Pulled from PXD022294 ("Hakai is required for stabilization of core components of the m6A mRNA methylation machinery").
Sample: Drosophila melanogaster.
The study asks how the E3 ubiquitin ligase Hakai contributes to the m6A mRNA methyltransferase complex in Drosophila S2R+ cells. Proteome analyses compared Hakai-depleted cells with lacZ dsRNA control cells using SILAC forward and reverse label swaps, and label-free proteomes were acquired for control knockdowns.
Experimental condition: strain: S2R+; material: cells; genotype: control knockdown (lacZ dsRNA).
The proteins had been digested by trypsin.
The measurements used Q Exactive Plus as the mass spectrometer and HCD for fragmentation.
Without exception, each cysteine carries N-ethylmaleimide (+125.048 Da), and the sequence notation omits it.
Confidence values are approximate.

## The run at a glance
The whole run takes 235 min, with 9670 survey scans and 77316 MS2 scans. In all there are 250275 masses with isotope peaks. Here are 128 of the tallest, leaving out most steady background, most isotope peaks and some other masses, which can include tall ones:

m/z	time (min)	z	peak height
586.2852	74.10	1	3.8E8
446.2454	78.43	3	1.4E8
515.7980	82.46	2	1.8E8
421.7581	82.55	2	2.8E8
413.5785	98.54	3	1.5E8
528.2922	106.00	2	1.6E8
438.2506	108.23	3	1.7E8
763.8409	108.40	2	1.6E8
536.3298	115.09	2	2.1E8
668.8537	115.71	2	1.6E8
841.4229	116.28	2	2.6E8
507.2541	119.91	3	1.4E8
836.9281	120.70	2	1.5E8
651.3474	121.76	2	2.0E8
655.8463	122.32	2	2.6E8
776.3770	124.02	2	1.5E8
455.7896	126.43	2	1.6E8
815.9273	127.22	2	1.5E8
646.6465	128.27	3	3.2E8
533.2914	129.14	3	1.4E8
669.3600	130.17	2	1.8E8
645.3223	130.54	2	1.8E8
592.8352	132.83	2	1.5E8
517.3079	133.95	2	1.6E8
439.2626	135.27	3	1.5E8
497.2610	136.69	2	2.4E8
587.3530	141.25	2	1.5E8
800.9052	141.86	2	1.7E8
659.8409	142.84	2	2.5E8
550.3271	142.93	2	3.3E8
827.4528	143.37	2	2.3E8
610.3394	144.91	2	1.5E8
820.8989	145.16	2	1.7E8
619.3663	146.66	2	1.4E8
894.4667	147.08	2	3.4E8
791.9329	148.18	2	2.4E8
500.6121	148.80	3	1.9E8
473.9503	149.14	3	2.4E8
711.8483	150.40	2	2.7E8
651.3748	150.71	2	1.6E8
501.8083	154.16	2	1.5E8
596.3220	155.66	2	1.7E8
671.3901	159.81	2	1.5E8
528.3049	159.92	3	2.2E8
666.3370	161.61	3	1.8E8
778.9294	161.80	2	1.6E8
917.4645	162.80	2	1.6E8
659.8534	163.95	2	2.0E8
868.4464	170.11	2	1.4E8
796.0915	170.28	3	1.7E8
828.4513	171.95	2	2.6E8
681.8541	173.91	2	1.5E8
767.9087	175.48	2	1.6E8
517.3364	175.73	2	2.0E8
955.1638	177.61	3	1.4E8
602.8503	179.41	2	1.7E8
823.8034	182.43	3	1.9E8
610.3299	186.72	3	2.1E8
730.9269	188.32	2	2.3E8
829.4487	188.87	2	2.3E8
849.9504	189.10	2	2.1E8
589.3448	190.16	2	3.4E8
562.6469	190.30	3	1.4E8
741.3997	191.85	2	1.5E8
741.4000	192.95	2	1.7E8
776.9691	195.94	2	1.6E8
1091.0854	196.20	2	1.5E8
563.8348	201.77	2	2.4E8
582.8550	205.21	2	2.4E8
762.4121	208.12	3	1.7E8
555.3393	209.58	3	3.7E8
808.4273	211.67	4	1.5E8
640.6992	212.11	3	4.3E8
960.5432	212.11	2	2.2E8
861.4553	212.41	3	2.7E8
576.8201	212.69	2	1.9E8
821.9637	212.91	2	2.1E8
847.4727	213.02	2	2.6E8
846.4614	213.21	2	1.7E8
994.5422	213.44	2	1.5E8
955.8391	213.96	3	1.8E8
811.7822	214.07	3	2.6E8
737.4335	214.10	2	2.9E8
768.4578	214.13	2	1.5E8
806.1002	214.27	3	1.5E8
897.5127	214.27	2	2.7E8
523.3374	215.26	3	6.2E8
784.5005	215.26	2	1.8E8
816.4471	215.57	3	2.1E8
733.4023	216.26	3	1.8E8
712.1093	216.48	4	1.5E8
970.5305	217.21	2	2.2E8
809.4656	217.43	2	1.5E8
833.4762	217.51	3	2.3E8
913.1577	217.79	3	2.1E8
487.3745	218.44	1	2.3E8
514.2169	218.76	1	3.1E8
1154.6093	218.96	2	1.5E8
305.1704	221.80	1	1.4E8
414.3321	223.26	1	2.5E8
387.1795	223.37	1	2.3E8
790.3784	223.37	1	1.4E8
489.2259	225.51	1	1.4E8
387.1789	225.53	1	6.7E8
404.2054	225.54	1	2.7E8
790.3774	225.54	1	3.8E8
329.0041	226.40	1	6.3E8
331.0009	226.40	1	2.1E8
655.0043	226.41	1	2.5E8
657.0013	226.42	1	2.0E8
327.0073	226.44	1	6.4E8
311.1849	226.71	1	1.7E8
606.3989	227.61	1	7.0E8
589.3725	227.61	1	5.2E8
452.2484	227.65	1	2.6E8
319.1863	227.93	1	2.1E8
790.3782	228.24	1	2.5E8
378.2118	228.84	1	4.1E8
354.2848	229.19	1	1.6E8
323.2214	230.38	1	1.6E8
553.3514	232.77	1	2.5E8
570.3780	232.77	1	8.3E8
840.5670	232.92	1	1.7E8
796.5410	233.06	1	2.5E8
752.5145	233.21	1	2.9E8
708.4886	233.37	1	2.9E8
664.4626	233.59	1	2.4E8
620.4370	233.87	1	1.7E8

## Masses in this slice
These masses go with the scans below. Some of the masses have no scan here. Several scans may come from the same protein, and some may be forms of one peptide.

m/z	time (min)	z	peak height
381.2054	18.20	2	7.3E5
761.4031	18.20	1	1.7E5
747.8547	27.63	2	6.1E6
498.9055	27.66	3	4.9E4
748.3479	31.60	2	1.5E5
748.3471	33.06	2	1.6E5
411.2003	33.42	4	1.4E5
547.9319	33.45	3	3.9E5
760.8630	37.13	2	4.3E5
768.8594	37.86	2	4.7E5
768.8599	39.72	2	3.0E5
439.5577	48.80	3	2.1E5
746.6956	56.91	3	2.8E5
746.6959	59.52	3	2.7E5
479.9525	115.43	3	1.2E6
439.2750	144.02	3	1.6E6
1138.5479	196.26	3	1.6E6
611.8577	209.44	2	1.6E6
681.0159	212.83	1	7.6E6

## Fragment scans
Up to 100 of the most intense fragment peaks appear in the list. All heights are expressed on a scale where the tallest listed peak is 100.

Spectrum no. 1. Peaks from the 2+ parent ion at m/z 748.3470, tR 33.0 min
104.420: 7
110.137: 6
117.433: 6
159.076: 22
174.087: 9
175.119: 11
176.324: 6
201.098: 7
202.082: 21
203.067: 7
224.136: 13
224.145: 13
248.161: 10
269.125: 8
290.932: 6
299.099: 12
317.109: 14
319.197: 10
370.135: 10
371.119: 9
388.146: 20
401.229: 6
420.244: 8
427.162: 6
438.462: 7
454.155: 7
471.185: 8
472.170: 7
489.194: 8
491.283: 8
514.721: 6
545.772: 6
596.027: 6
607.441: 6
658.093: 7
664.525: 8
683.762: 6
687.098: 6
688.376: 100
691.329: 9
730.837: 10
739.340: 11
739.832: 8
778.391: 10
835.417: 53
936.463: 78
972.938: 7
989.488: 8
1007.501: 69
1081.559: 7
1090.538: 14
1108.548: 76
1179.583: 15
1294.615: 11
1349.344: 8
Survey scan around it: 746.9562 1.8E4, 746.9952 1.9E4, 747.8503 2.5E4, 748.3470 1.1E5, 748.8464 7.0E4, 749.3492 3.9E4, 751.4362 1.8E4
First choice: NSN(deam)ATATGDATATATK 95%
Labelled peaks:
- int(TG), 159.076
- a2, 174.087
- b2, 202.082
- int(SN(deam)), 203.067
- y2, 248.161
- b3-H2O, 299.099
- b3, 317.109
- y3, 319.197
- b4-H2O, 370.135
- b4-NH3, 371.119
- b4, 388.146
- y4, 420.244
- b5-H2O, 471.185
- b5-NH3, 472.170
- b5, 489.194
- y5, 491.283
- y12-H2O^2, 545.772
- y15^2, 691.329
- prec-H2O^2, 739.340
- prec-NH3^2, 739.832
- y8, 778.391
- y9, 835.417
- y10, 936.463
- y11-H2O, 989.488
- y11, 1007.501
- y12-H2O, 1090.538
- y12, 1108.548
- y13, 1179.583
- y14, 1294.615

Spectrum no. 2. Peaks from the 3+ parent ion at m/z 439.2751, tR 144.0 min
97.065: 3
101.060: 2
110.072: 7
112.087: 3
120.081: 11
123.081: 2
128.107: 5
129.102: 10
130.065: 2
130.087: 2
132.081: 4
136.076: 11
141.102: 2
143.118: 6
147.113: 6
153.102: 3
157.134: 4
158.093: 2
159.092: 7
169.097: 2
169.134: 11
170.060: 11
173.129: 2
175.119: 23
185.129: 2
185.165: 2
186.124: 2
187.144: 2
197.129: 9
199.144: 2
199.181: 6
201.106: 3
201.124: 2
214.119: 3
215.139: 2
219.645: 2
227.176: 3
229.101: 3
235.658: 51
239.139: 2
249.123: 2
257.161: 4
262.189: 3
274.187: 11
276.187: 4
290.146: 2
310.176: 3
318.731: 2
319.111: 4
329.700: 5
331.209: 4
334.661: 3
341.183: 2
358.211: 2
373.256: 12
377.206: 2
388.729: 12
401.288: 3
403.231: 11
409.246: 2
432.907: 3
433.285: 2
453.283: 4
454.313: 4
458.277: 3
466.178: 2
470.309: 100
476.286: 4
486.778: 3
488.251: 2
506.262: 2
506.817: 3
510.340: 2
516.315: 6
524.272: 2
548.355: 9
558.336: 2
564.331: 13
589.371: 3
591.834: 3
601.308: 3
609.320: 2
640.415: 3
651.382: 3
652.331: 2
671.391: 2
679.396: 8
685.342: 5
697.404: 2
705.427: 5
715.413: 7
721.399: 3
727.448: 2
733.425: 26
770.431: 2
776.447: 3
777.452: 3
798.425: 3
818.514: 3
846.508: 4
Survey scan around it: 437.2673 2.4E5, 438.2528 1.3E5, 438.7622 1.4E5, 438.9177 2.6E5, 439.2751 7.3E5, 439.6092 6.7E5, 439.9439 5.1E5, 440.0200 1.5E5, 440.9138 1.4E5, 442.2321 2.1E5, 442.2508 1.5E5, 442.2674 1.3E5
First choice: KVFTLSGIPVVR 99%
Labelled peaks:
- imm R-NH3, 112.087
- imm F, 120.081
- y1-NH3, 158.093
- int(PV-CO), 169.134
- int(LS-CO), 173.129
- y1, 175.119
- int(TL-CO), 187.144
- int(PV), 197.129
- int(VV), 199.144
- int(LS), 201.124
- int(TL), 215.139
- y4^2, 235.658
- int(FT), 249.123
- y2-NH3, 257.161
- y2, 274.187
- b6-H2O^2, 329.700
- b3-NH3, 358.211
- y3, 373.256
- y4-NH3, 453.283
- b4-H2O, 458.277
- y4, 470.309
- b4, 476.286
- b5, 589.371
- y6, 640.415
- a7, 705.427
- b7-H2O, 715.413
- y7, 727.448
- b7, 733.425
- a8, 818.514
- b8, 846.508

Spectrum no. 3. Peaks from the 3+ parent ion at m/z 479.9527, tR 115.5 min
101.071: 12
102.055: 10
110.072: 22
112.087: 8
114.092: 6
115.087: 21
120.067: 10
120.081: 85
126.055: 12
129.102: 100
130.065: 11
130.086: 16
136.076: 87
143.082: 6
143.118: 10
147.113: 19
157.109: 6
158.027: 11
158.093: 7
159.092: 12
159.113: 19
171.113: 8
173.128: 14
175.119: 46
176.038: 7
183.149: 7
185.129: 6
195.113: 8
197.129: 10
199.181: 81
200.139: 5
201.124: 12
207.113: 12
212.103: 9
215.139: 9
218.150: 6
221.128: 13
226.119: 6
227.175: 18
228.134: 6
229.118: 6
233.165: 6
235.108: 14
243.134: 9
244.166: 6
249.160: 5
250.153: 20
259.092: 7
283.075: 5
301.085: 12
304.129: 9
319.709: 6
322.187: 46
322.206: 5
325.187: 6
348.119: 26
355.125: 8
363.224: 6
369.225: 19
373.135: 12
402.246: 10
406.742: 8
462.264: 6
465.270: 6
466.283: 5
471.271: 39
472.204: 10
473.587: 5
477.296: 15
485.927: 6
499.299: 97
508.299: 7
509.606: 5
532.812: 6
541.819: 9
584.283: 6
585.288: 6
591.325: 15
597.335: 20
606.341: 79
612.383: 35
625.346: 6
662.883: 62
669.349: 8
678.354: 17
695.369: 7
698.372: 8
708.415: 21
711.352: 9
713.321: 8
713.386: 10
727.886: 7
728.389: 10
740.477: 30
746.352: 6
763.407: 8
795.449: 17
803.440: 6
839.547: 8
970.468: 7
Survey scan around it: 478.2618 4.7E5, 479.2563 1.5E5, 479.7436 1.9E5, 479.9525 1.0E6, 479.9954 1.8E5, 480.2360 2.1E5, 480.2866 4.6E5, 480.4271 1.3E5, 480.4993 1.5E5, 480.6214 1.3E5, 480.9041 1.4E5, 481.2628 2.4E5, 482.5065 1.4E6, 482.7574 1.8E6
First choice: LLEENVKIPGAVR 99%
Labelled peaks:
- imm E, 102.055
- imm R-NH3, 112.087
- y1-H2O, 157.109
- y1-NH3, 158.093
- y1, 175.119
- a2, 199.181
- int(PGA), 226.119
- b2, 227.175
- int(GAV), 228.134
- y5^2, 250.153
- int(PGAV), 325.187
- int(EEN-H2O), 355.125
- int(EEN), 373.135
- y4, 402.246
- int(EENV), 472.204
- y9^2, 477.296
- y5, 499.299
- y10-H2O^2, 532.812
- y10^2, 541.819
- y11-H2O^2, 597.335
- y11^2, 606.341
- y6, 612.383
- y12^2, 662.883
- b6, 698.372
- y7, 740.477
- y8, 839.547

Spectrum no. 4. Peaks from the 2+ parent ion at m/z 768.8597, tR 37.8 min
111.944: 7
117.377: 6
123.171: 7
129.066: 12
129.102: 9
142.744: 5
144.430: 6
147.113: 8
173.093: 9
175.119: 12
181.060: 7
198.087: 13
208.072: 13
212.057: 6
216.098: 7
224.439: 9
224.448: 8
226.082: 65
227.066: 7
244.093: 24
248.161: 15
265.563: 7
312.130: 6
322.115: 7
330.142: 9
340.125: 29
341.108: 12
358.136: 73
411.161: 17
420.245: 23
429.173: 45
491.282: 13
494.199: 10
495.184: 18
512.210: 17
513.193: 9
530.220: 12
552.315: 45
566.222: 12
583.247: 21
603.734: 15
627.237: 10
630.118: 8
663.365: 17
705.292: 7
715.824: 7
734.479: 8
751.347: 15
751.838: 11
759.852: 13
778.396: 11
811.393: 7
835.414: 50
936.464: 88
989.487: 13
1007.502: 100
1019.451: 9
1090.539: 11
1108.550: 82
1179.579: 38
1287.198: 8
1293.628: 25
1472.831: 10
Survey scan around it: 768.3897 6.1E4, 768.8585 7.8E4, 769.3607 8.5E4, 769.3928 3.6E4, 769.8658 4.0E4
Relative to scan 1, the neutral mass is about 41.03 Da heavier. Recurring here: scan 1's y4, y5, y8, y9, y10, y11, y12 and y13. Shifted by that mass: that scan's b3 to 358.136, b4 to 429.173, b5 to 530.220.
First choice: (ac)-NSNATATGDATATATK 85% / something else 15%
Labelled peaks:
- a1, 129.066
- y1-H2O, 129.102
- y1, 147.113
- int(AT), 173.093
- a2, 216.098
- b2-H2O, 226.082
- b2-NH3, 227.066
- b2, 244.093
- y2, 248.161
- a3, 330.142
- b3-H2O, 340.125
- b3-NH3, 341.108
- b3, 358.136
- b4-H2O, 411.161
- y4, 420.245
- b4, 429.173
- y5, 491.282
- b5-H2O, 512.210
- b5-NH3, 513.193
- b5, 530.220
- b6-H2O, 583.247
- y7, 663.365
- prec-H2O^2, 759.852
- y8, 778.396
- y9, 835.414
- y10, 936.464
- y11-H2O, 989.487
- y11, 1007.502
- y12-H2O, 1090.539
- y12, 1108.550
- y13, 1179.579
- y14, 1293.628

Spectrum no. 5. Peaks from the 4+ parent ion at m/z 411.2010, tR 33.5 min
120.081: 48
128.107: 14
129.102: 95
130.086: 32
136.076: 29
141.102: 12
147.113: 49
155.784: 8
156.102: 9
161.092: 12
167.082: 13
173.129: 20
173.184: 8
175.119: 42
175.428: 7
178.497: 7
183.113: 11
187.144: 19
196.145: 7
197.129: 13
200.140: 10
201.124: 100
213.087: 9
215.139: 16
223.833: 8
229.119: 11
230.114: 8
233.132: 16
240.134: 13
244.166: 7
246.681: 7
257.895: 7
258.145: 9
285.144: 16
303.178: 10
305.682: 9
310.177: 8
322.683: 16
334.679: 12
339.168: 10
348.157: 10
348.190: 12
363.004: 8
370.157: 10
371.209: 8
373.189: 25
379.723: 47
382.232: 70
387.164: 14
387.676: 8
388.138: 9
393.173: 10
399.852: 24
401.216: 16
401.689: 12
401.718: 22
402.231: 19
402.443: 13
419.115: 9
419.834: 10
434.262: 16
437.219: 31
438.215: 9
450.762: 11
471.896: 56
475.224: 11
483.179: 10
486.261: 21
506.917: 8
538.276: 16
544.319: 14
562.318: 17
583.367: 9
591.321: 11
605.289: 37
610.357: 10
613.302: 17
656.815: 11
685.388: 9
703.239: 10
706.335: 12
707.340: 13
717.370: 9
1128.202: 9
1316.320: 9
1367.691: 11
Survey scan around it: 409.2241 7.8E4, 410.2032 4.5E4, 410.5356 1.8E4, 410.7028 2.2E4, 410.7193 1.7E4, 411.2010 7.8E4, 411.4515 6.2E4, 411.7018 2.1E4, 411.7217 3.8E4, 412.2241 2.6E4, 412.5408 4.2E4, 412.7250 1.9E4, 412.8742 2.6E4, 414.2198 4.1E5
First choice: DITSNEKGEVHEQR 99%
Labelled peaks:
- y1, 175.119
- a2, 201.124
- b2, 229.119
- y4^2, 285.144
- y2, 303.178
- y5^2, 334.679
- y11^3, 438.215
- y12^3, 471.896
- y10^2, 613.302
- y11^2, 656.815
- y12^2, 707.340

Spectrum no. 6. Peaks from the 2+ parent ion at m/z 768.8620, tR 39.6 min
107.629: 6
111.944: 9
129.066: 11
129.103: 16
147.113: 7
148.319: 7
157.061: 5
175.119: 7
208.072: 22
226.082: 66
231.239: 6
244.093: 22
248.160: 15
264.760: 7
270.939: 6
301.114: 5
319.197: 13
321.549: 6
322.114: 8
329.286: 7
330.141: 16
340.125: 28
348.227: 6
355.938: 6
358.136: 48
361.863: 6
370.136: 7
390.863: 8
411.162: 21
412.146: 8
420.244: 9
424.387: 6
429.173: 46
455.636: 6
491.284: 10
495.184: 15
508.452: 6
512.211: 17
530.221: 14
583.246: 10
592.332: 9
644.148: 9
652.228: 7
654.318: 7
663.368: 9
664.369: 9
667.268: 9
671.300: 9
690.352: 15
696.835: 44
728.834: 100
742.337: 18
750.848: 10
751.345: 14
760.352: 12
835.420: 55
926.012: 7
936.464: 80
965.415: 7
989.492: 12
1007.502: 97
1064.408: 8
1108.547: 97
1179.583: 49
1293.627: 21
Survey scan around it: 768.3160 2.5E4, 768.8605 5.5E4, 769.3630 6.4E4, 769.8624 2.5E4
The same precursor as scan 4, but 2 min later. Shared peaks include scan 4's y5, y7, y9, y10, y11, y12, y13 and y14.
First choice: (ac)-NSNATATGDATATATK 85% / something else 15%
Labelled peaks:
- a1, 129.066
- y1-H2O, 129.103
- y1, 147.113
- b1, 157.061
- b2-H2O, 226.082
- b2, 244.093
- y2, 248.160
- y3, 319.197
- a3, 330.141
- b3-H2O, 340.125
- b3, 358.136
- b4-H2O, 411.162
- b4-NH3, 412.146
- y4, 420.244
- b4, 429.173
- y5, 491.284
- b5-H2O, 512.211
- b5, 530.221
- b6-H2O, 583.246
- y6, 592.332
- y7, 663.368
- prec-NH3^2, 760.352
- y9, 835.420
- y10, 936.464
- y11-H2O, 989.492
- y11, 1007.502
- y12, 1108.547
- y13, 1179.583
- y14, 1293.627

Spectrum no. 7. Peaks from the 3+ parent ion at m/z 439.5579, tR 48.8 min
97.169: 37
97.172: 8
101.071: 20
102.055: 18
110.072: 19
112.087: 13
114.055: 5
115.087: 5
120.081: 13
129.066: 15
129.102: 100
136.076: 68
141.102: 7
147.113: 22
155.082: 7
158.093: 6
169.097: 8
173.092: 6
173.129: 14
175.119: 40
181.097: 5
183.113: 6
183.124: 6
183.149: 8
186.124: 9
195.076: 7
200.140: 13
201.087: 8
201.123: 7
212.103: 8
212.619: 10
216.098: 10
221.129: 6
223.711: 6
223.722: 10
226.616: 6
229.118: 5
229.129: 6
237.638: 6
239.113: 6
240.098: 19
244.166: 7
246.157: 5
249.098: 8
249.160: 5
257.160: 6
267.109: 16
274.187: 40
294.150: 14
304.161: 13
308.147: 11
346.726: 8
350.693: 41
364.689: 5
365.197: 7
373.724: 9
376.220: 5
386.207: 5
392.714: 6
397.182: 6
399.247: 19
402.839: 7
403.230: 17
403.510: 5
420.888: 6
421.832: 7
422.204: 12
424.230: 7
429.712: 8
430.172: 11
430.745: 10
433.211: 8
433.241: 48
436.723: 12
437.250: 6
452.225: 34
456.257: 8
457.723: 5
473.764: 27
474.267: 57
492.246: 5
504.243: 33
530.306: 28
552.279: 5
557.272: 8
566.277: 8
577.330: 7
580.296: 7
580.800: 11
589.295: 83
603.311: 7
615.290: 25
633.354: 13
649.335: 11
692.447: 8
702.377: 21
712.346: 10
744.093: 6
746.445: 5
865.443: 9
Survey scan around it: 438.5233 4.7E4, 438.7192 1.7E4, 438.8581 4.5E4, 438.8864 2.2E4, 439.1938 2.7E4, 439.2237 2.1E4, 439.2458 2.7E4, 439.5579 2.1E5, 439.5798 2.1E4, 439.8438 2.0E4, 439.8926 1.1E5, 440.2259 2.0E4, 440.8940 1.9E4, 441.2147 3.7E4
First choice: GKEHYIDAEVR 99%
Labelled peaks:
- imm E, 102.055
- imm H, 110.072
- imm R-NH3, 112.087
- imm Y, 136.076
- y1-NH3, 158.093
- b2-NH3, 169.097
- y1, 175.119
- b2, 186.124
- b4^2, 226.616
- y4^2, 237.638
- y2-NH3, 257.160
- y2, 274.187
- b5^2, 308.147
- b6^2, 364.689
- y3-NH3, 386.207
- y3, 403.230
- b7^2, 422.204
- a4, 424.230
- int(EHY), 430.172
- b4, 452.225
- y4-H2O, 456.257
- b8^2, 457.723
- y4, 474.267
- y9-H2O^2, 557.272
- y9^2, 566.277
- y5, 589.295
- b5, 615.290
- y6, 702.377
- y7, 865.443

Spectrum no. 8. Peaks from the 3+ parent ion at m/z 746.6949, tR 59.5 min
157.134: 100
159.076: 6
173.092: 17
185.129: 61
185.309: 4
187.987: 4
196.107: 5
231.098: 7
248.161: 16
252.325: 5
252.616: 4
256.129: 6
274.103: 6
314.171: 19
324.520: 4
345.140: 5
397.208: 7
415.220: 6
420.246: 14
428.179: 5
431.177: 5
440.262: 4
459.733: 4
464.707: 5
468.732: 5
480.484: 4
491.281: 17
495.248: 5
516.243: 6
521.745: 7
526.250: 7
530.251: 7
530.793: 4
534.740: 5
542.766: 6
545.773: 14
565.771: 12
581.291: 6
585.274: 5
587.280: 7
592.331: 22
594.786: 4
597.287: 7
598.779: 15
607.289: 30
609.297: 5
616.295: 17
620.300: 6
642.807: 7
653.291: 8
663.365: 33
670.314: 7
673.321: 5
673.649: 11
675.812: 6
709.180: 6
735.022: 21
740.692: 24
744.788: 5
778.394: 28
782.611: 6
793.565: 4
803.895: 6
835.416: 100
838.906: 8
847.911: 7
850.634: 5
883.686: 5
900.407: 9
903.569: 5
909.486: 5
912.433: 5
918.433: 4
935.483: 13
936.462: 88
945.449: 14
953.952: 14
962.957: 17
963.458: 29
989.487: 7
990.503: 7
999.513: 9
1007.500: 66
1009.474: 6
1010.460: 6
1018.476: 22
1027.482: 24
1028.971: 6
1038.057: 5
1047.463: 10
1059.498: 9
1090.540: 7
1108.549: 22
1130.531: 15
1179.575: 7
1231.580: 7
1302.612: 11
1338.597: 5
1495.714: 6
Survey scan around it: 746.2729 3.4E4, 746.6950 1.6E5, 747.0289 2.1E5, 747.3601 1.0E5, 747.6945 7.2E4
Relative to scan 1, this peptide measures about 742.38 Da heavier. The peaks in common include scan 1's y4, y5, y8, y9, y10, y11, y12 and y13. Shifted by that mass: that scan's b3 to 1059.498 (b10 here), b4 to 1130.531 (b11 here), b5 to 1231.580 (b12 here).
First choice: ALETEAKN(deam)SNATATGDATATATK 95%
Labelled peaks:
- a2, 157.134
- int(TG), 159.076
- int(AT), 173.092
- b2, 185.129
- int(ET), 231.098
- y2, 248.161
- int(TGD), 274.103
- b3, 314.171
- int(ATGD), 345.140
- b4-H2O, 397.208
- b4, 415.220
- y4, 420.246
- int(ETEA), 431.177
- y10-H2O^2, 459.733
- y10^2, 468.732
- y5, 491.281
- y11-H2O^2, 495.248
- b5-H2O, 526.250
- b10^2, 530.251
- y12-H2O^2, 545.773
- b11^2, 565.771
- y13-H2O^2, 581.291
- y6, 592.331
- b6-H2O, 597.287
- b12-H2O^2, 607.289
- b12^2, 616.295
- b13-H2O^2, 642.807
- y7, 663.365
- prec-H2O^3, 740.692
- y8, 778.394
- y9, 835.416
- y18-H2O^2, 838.906
- y18^2, 847.911
- y19^2, 912.433
- y10, 936.462
- b9, 945.449
- y20-H2O^2, 953.952
- y20^2, 962.957
- y20^2 M+1, 963.458
- y11-H2O, 989.487
- y11, 1007.500
- y21-H2O^2, 1018.476
- y21^2, 1027.482
- b10, 1059.498
- y12-H2O, 1090.540
- y12, 1108.549
- b11, 1130.531
- y13, 1179.575
- b12, 1231.580
- b13, 1302.612

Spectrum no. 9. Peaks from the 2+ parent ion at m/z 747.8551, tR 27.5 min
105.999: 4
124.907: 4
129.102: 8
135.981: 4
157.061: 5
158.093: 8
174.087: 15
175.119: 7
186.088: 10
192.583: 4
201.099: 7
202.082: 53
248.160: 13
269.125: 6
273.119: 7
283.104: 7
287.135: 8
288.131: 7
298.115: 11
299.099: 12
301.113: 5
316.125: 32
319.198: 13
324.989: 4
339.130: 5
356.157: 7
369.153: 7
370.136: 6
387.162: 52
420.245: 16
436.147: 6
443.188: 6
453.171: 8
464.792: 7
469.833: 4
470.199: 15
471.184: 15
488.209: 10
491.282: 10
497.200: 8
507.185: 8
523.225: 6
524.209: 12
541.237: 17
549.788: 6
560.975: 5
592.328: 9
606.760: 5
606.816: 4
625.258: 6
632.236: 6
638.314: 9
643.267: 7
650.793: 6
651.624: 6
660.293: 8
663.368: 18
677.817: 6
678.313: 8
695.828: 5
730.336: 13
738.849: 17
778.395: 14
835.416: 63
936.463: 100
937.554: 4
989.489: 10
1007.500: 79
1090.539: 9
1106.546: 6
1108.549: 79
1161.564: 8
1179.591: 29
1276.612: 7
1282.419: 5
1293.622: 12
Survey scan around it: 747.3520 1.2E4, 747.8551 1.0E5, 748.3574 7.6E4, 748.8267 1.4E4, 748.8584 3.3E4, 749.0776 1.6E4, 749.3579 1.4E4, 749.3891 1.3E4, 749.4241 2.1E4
Compared with scan 1, the neutral mass is about 0.98 Da lighter. Shared peaks include scan 1's y4, y5, y8, y9, y10, y11, y12 and y13. Shifted by that mass: scan 1's b3 to 316.125, b4 to 387.162, b5 to 488.209, y14 to 1293.622.
First choice: NSNATATGDATATATK 99%
Labelled peaks:
- y1-H2O, 129.102
- int(NA-CO), 158.093
- a2, 174.087
- int(NA), 186.088
- b2, 202.082
- y2, 248.160
- int(NAT-H2O), 269.125
- int(SNA), 273.119
- int(NAT), 287.135
- a3, 288.131
- b3-H2O, 298.115
- b3-NH3, 299.099
- b3, 316.125
- y3, 319.198
- b4-H2O, 369.153
- b4-NH3, 370.136
- b4, 387.162
- y4, 420.245
- b5-H2O, 470.199
- b5-NH3, 471.184
- b5, 488.209
- y5, 491.282
- b6-H2O, 541.237
- y6, 592.328
- y14-H2O^2, 638.314
- b7-NH3, 643.267
- b7, 660.293
- y7, 663.368
- prec-H2O^2, 738.849
- y8, 778.395
- y9, 835.416
- y10, 936.463
- y11-H2O, 989.489
- y11, 1007.500
- y12-H2O, 1090.539
- y12, 1108.549
- y13-H2O, 1161.564
- y13, 1179.591
- y14-NH3, 1276.612
- y14, 1293.622

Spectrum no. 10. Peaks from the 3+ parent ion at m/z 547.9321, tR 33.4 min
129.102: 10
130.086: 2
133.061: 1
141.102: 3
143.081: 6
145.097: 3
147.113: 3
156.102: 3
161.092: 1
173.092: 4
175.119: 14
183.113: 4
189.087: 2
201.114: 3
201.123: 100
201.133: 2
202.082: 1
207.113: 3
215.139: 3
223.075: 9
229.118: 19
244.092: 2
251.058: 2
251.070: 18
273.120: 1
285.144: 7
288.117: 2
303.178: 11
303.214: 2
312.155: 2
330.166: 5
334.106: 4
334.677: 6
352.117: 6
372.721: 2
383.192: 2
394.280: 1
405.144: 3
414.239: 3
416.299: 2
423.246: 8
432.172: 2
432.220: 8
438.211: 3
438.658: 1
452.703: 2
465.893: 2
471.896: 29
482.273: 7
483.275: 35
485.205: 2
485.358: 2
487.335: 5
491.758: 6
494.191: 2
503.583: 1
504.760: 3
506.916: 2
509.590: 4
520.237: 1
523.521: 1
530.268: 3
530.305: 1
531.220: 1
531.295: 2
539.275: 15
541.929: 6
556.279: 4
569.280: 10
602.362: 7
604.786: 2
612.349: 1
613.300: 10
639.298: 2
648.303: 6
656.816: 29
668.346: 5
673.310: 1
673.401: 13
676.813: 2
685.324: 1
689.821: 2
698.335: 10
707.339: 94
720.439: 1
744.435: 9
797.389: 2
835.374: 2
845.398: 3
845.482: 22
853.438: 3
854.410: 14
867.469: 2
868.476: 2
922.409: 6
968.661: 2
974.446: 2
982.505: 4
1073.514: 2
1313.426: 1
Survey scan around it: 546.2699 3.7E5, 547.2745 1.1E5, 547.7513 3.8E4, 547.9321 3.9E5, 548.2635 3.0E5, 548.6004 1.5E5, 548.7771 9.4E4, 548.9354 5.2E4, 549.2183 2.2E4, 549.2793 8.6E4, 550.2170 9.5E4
Same neutral mass as scan 5, at another charge and at about the same time. Recurring here: that scan's y2, y4^2, y5^2, y10^2, y11^2, y11^3, y12^2 and y12^3.
First choice: DITSNEKGEVHEQR 99%
Labelled peaks:
- int(TS-CO), 161.092
- y1, 175.119
- int(TS), 189.087
- a2, 201.123
- int(SN), 202.082
- int(IT), 215.139
- b2, 229.118
- int(NE), 244.092
- y4^2, 285.144
- y2, 303.178
- b3-H2O, 312.155
- b3, 330.166
- y5^2, 334.677
- int(TSNE), 432.172
- y3, 432.220
- y11^3, 438.211
- y12^3, 471.896
- y8^2, 491.758
- y13^3, 509.590
- prec-H2O^3, 541.929
- y9^2, 556.279
- y4, 569.280
- y10-NH3^2, 604.786
- y10^2, 613.300
- y11-NH3^2, 648.303
- y11^2, 656.816
- y5, 668.346
- y12-H2O^2, 698.335
- y12^2, 707.339
- y6, 797.389
- b8, 845.398
- y7, 854.410
- b9, 974.446
- y8, 982.505
- b10, 1073.514

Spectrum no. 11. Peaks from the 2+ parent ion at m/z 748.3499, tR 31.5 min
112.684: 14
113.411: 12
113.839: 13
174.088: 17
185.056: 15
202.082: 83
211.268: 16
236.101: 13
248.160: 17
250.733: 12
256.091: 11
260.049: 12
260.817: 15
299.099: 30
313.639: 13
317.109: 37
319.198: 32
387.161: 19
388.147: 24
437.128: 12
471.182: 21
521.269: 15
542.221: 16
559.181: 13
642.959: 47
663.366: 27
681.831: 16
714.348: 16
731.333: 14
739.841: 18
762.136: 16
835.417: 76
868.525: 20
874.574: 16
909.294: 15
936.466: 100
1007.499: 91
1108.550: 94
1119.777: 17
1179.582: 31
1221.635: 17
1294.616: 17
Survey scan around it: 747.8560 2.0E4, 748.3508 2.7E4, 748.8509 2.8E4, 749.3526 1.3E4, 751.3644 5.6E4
The same precursor as scan 1. Shared peaks include that scan's y2, y3, y9, y10, y11, y12, y13 and y14.
First choice: NSN(deam)ATATGDATATATK 98%
Labelled peaks:
- a2, 174.088
- b2-NH3, 185.056
- b2, 202.082
- y2, 248.160
- b3-H2O, 299.099
- b3, 317.109
- y3, 319.198
- b4, 388.147
- b5-H2O, 471.182
- b6-H2O, 542.221
- y7, 663.366
- prec-NH3^2, 739.841
- y9, 835.417
- y10, 936.466
- y11, 1007.499
- y12, 1108.550
- y13, 1179.582
- y14, 1294.616

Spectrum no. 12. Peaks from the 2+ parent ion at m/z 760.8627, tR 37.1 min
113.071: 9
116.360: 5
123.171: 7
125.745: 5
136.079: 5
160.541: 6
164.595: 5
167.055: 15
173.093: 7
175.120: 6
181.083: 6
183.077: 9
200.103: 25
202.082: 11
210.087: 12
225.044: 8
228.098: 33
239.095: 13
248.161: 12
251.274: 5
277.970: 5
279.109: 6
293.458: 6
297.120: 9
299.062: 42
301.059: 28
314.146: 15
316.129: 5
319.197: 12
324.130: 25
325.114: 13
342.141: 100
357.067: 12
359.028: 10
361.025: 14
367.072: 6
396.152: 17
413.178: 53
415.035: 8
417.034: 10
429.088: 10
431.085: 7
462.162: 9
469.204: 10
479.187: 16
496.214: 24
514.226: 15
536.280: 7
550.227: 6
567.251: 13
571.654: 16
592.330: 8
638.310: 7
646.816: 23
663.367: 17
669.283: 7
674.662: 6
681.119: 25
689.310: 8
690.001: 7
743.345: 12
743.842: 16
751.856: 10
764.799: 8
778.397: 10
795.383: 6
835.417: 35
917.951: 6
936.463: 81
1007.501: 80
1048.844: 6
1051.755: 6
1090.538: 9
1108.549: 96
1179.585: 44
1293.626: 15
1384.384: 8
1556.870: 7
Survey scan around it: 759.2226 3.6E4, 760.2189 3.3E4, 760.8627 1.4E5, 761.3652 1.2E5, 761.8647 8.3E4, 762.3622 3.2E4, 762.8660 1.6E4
Compared with scan 9, the neutral mass is about 26.02 Da heavier. Recurring here: that scan's y7, y8, y9, y10, y11, y12, y13 and y14. Shifted by that mass: that scan's b2 to 228.098, b3 to 342.141, b4 to 413.178, b5 to 514.226.
First choice: (+26)-NSNATATGDATATATK 80% / something else 20%
Labelled peaks:
- a1, 113.071
- int(AT), 173.093
- a2, 200.103
- int(SN), 202.082
- b2-H2O, 210.087
- b2, 228.098
- y2, 248.161
- a3, 314.146
- y3, 319.197
- b3-H2O, 324.130
- b3-NH3, 325.114
- b3, 342.141
- b4-NH3, 396.152
- b4, 413.178
- b5-H2O, 496.214
- b5, 514.226
- b6-H2O, 567.251
- y6, 592.330
- y14-H2O^2, 638.310
- y7, 663.367
- b7-NH3, 669.283
- prec-H2O^2, 751.856
- y8, 778.397
- y9, 835.417
- y10, 936.463
- y11, 1007.501
- y12-H2O, 1090.538
- y12, 1108.549
- y13, 1179.585
- y14, 1293.626

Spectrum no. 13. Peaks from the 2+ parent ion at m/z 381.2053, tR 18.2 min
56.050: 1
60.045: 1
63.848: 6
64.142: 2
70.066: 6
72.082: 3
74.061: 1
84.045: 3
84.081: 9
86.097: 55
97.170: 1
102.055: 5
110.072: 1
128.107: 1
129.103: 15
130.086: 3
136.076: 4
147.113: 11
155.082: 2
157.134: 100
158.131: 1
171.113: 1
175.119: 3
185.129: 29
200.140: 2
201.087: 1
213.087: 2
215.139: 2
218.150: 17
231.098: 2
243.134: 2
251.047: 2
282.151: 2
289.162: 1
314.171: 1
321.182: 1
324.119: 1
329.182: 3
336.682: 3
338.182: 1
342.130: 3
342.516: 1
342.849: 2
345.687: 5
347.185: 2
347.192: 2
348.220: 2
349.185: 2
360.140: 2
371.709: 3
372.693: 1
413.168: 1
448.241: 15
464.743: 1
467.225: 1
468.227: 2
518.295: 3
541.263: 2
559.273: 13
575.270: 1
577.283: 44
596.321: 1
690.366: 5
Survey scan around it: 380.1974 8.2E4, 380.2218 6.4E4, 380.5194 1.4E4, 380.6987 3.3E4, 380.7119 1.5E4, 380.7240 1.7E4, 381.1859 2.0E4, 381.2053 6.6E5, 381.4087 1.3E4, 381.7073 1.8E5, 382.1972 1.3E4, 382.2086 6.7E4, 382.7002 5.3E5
First choice: ALETEAK 99%
Labelled peaks:
- imm T, 74.061
- imm E-H2O, 84.045
- imm K-NH3, 84.081
- imm L/I, 86.097
- imm E, 102.055
- y1-H2O, 129.103
- y1-NH3, 130.086
- y1, 147.113
- a2, 157.134
- b2, 185.129
- y2-H2O, 200.140
- int(EA), 201.087
- int(ET-H2O), 213.087
- int(LE-CO), 215.139
- y2, 218.150
- int(ET), 231.098
- int(LE), 243.134
- b3, 314.171
- y3-H2O, 329.182
- y6-H2O^2, 336.682
- int(ETE-H2O), 342.130
- y6^2, 345.687
- y3, 347.192
- int(ETE), 360.140
- prec-NH3^2, 372.693
- y4, 448.241
- y5-H2O, 559.273
- y5, 577.283
- y6, 690.366

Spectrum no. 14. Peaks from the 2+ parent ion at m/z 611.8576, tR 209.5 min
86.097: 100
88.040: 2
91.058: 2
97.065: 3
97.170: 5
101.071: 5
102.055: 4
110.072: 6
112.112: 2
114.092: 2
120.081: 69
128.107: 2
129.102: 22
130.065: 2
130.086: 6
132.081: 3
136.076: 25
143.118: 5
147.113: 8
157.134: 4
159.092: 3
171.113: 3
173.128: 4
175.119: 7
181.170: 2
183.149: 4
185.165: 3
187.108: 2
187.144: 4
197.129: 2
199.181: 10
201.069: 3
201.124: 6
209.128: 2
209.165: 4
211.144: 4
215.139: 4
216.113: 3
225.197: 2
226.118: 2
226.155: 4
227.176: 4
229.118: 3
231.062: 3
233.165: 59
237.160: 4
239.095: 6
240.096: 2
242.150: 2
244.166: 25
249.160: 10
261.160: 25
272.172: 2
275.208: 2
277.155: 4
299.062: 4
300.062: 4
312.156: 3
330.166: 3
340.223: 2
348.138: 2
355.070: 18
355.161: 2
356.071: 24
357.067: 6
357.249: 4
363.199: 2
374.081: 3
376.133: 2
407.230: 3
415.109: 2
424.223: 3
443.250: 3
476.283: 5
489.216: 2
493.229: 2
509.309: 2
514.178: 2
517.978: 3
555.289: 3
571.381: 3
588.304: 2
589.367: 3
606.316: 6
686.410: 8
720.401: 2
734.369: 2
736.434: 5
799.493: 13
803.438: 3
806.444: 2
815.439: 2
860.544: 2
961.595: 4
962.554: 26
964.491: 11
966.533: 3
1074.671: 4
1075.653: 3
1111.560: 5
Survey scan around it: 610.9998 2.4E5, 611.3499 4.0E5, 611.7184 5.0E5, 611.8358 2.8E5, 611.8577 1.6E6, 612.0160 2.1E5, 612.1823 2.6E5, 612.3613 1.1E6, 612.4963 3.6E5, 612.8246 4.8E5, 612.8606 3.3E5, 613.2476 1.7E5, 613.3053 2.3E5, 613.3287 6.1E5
First choice: FLYLDTLLPK 99%
Labelled peaks:
- imm L/I, 86.097
- imm D, 88.040
- imm F, 120.081
- y1-H2O, 129.102
- y1-NH3, 130.086
- imm Y, 136.076
- y1, 147.113
- int(LP-CO), 183.149
- int(TL-CO), 187.144
- int(TL-H2O), 197.129
- int(LL-CO), 199.181
- int(LD-CO), 201.124
- int(LP), 211.144
- int(TL), 215.139
- y2-H2O, 226.155
- int(LL), 227.176
- int(LD), 229.118
- a2, 233.165
- y2, 244.166
- int(LY-CO), 249.160
- b2, 261.160
- int(LY), 277.155
- int(LDT-H2O), 312.156
- int(LDT), 330.166
- y3-NH3, 340.223
- y3, 357.249
- b3, 424.223
- int(LDTL), 443.250
- int(YLDT), 493.229
- y5, 571.381
- y6, 686.410
- y7, 799.493
- y8, 962.554

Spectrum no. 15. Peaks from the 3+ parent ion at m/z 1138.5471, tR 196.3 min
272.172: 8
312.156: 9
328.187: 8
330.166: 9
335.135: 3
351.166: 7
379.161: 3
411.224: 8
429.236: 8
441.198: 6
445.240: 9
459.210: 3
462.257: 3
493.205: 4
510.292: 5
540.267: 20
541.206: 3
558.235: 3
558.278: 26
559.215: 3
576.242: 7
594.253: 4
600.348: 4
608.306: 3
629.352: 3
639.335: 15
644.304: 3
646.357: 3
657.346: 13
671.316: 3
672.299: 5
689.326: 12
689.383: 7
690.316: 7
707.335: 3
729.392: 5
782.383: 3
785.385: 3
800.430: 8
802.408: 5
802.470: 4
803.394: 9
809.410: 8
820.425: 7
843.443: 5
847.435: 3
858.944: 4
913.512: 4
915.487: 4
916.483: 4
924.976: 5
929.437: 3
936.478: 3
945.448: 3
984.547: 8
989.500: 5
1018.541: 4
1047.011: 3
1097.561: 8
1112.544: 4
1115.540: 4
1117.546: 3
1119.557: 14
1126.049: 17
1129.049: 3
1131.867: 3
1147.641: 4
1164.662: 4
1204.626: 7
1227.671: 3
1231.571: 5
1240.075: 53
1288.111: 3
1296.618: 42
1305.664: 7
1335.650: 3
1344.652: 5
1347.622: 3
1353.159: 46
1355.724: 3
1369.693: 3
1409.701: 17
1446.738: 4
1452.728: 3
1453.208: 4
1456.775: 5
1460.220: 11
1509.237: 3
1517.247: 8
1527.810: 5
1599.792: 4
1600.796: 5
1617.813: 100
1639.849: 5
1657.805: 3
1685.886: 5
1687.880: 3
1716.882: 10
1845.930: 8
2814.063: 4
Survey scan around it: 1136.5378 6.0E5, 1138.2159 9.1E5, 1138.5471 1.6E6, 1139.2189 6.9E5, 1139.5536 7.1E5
First choice: no confident match

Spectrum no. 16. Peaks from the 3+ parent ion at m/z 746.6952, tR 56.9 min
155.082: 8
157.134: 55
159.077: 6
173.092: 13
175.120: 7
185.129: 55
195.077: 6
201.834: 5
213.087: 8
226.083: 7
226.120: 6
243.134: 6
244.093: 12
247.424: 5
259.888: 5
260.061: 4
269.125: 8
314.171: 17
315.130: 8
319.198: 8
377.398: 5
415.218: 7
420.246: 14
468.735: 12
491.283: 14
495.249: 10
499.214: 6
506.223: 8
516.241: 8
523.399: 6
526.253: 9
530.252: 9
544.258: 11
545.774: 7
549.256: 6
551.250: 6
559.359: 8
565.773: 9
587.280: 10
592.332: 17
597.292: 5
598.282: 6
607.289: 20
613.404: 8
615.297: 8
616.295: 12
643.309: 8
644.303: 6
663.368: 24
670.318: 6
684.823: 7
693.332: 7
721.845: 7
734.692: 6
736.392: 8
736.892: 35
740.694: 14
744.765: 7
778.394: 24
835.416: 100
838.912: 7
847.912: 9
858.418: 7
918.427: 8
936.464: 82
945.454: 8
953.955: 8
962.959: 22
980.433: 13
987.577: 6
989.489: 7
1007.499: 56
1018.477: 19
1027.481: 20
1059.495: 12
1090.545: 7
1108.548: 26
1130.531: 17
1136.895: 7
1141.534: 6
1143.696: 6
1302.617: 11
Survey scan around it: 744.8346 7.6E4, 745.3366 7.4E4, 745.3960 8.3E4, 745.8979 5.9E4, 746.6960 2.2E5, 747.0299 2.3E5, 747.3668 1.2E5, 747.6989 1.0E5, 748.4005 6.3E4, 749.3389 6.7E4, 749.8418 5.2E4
Same precursor as scan 8, but 3 min earlier. The peaks in common include that scan's y9, y10, y10^2, y11, y12, y18^2, y20^2 and y21^2.
First choice: ALETEAKN(deam)SNATATGDATATATK 98%
Labelled peaks:
- int(AT-H2O), 155.082
- a2, 157.134
- int(TG), 159.077
- int(AT), 173.092
- b2, 185.129
- int(LE), 243.134
- int(GDA), 244.093
- b3, 314.171
- y3, 319.198
- b4, 415.218
- y4, 420.246
- y10^2, 468.735
- y5, 491.283
- y11-H2O^2, 495.249
- b5-H2O, 526.253
- b10^2, 530.252
- b5, 544.258
- y12-H2O^2, 545.774
- b11^2, 565.773
- y6, 592.332
- b6-H2O, 597.292
- b12-H2O^2, 607.289
- b6, 615.297
- b12^2, 616.295
- y7, 663.368
- b14-H2O^2, 693.332
- b15-H2O^2, 721.845
- prec-H2O^3, 740.694
- y8, 778.394
- y9, 835.416
- y18-H2O^2, 838.912
- y18^2, 847.912
- b8, 858.418
- y10, 936.464
- b9, 945.454
- y20-H2O^2, 953.955
- y20^2, 962.959
- y11-H2O, 989.489
- y11, 1007.499
- y21-H2O^2, 1018.477
- y21^2, 1027.481
- b10, 1059.495
- y12-H2O, 1090.545
- y12, 1108.548
- b11, 1130.531
- b13, 1302.617

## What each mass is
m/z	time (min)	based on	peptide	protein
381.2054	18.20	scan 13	ALETEAK	clu
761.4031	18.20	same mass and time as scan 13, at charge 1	ALETEAK	clu
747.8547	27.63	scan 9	NSNATATGDATATATK	clu
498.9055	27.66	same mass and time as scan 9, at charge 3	NSNATATGDATATATK	clu
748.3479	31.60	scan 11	NSN(deam)ATATGDATATATK	clu
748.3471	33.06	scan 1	NSN(deam)ATATGDATATATK	clu
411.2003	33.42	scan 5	DITSNEKGEVHEQR	Etl1
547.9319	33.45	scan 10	DITSNEKGEVHEQR	Etl1
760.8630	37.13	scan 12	(+26)-NSNATATGDATATATK (uncertain)	clu, if the peptide is right
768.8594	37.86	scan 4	(ac)-NSNATATGDATATATK	clu
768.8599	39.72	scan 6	(ac)-NSNATATGDATATATK	clu
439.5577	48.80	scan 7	GKEHYIDAEVR	CG17528
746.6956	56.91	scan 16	ALETEAKN(deam)SNATATGDATATATK	clu
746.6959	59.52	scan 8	ALETEAKN(deam)SNATATGDATATATK	clu
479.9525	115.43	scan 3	LLEENVKIPGAVR	CG17528
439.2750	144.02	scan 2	KVFTLSGIPVVR	CG17528
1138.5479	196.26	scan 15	unknown	-
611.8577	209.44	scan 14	FLYLDTLLPK	Etl1
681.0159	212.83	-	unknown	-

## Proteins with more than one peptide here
- Scans 1, 4, 6, 8, 9, 11, 13 and 16: 3 peptides of Protein clueless (clu, A1ZAB5). These scans cover residues 2-24 of its 1448 residues. Scan 12 may belong here too.
- Scans 2, 3 and 7: 3 peptides of Serine/threonine-protein kinase CG17528 (CG17528, Q7PLI7). These scans cover residues 195-207, 360-371 and 515-525 of its 748 residues.
- Scans 5, 10 and 14: 2 peptides of SWI/SNF-related matrix-associated actin-dependent regulator of chromatin subfamily A containing DEAD/H box 1 homolog (Etl1, Q9VL72). These scans cover residues 654-663 and 798-811 of its 844 residues.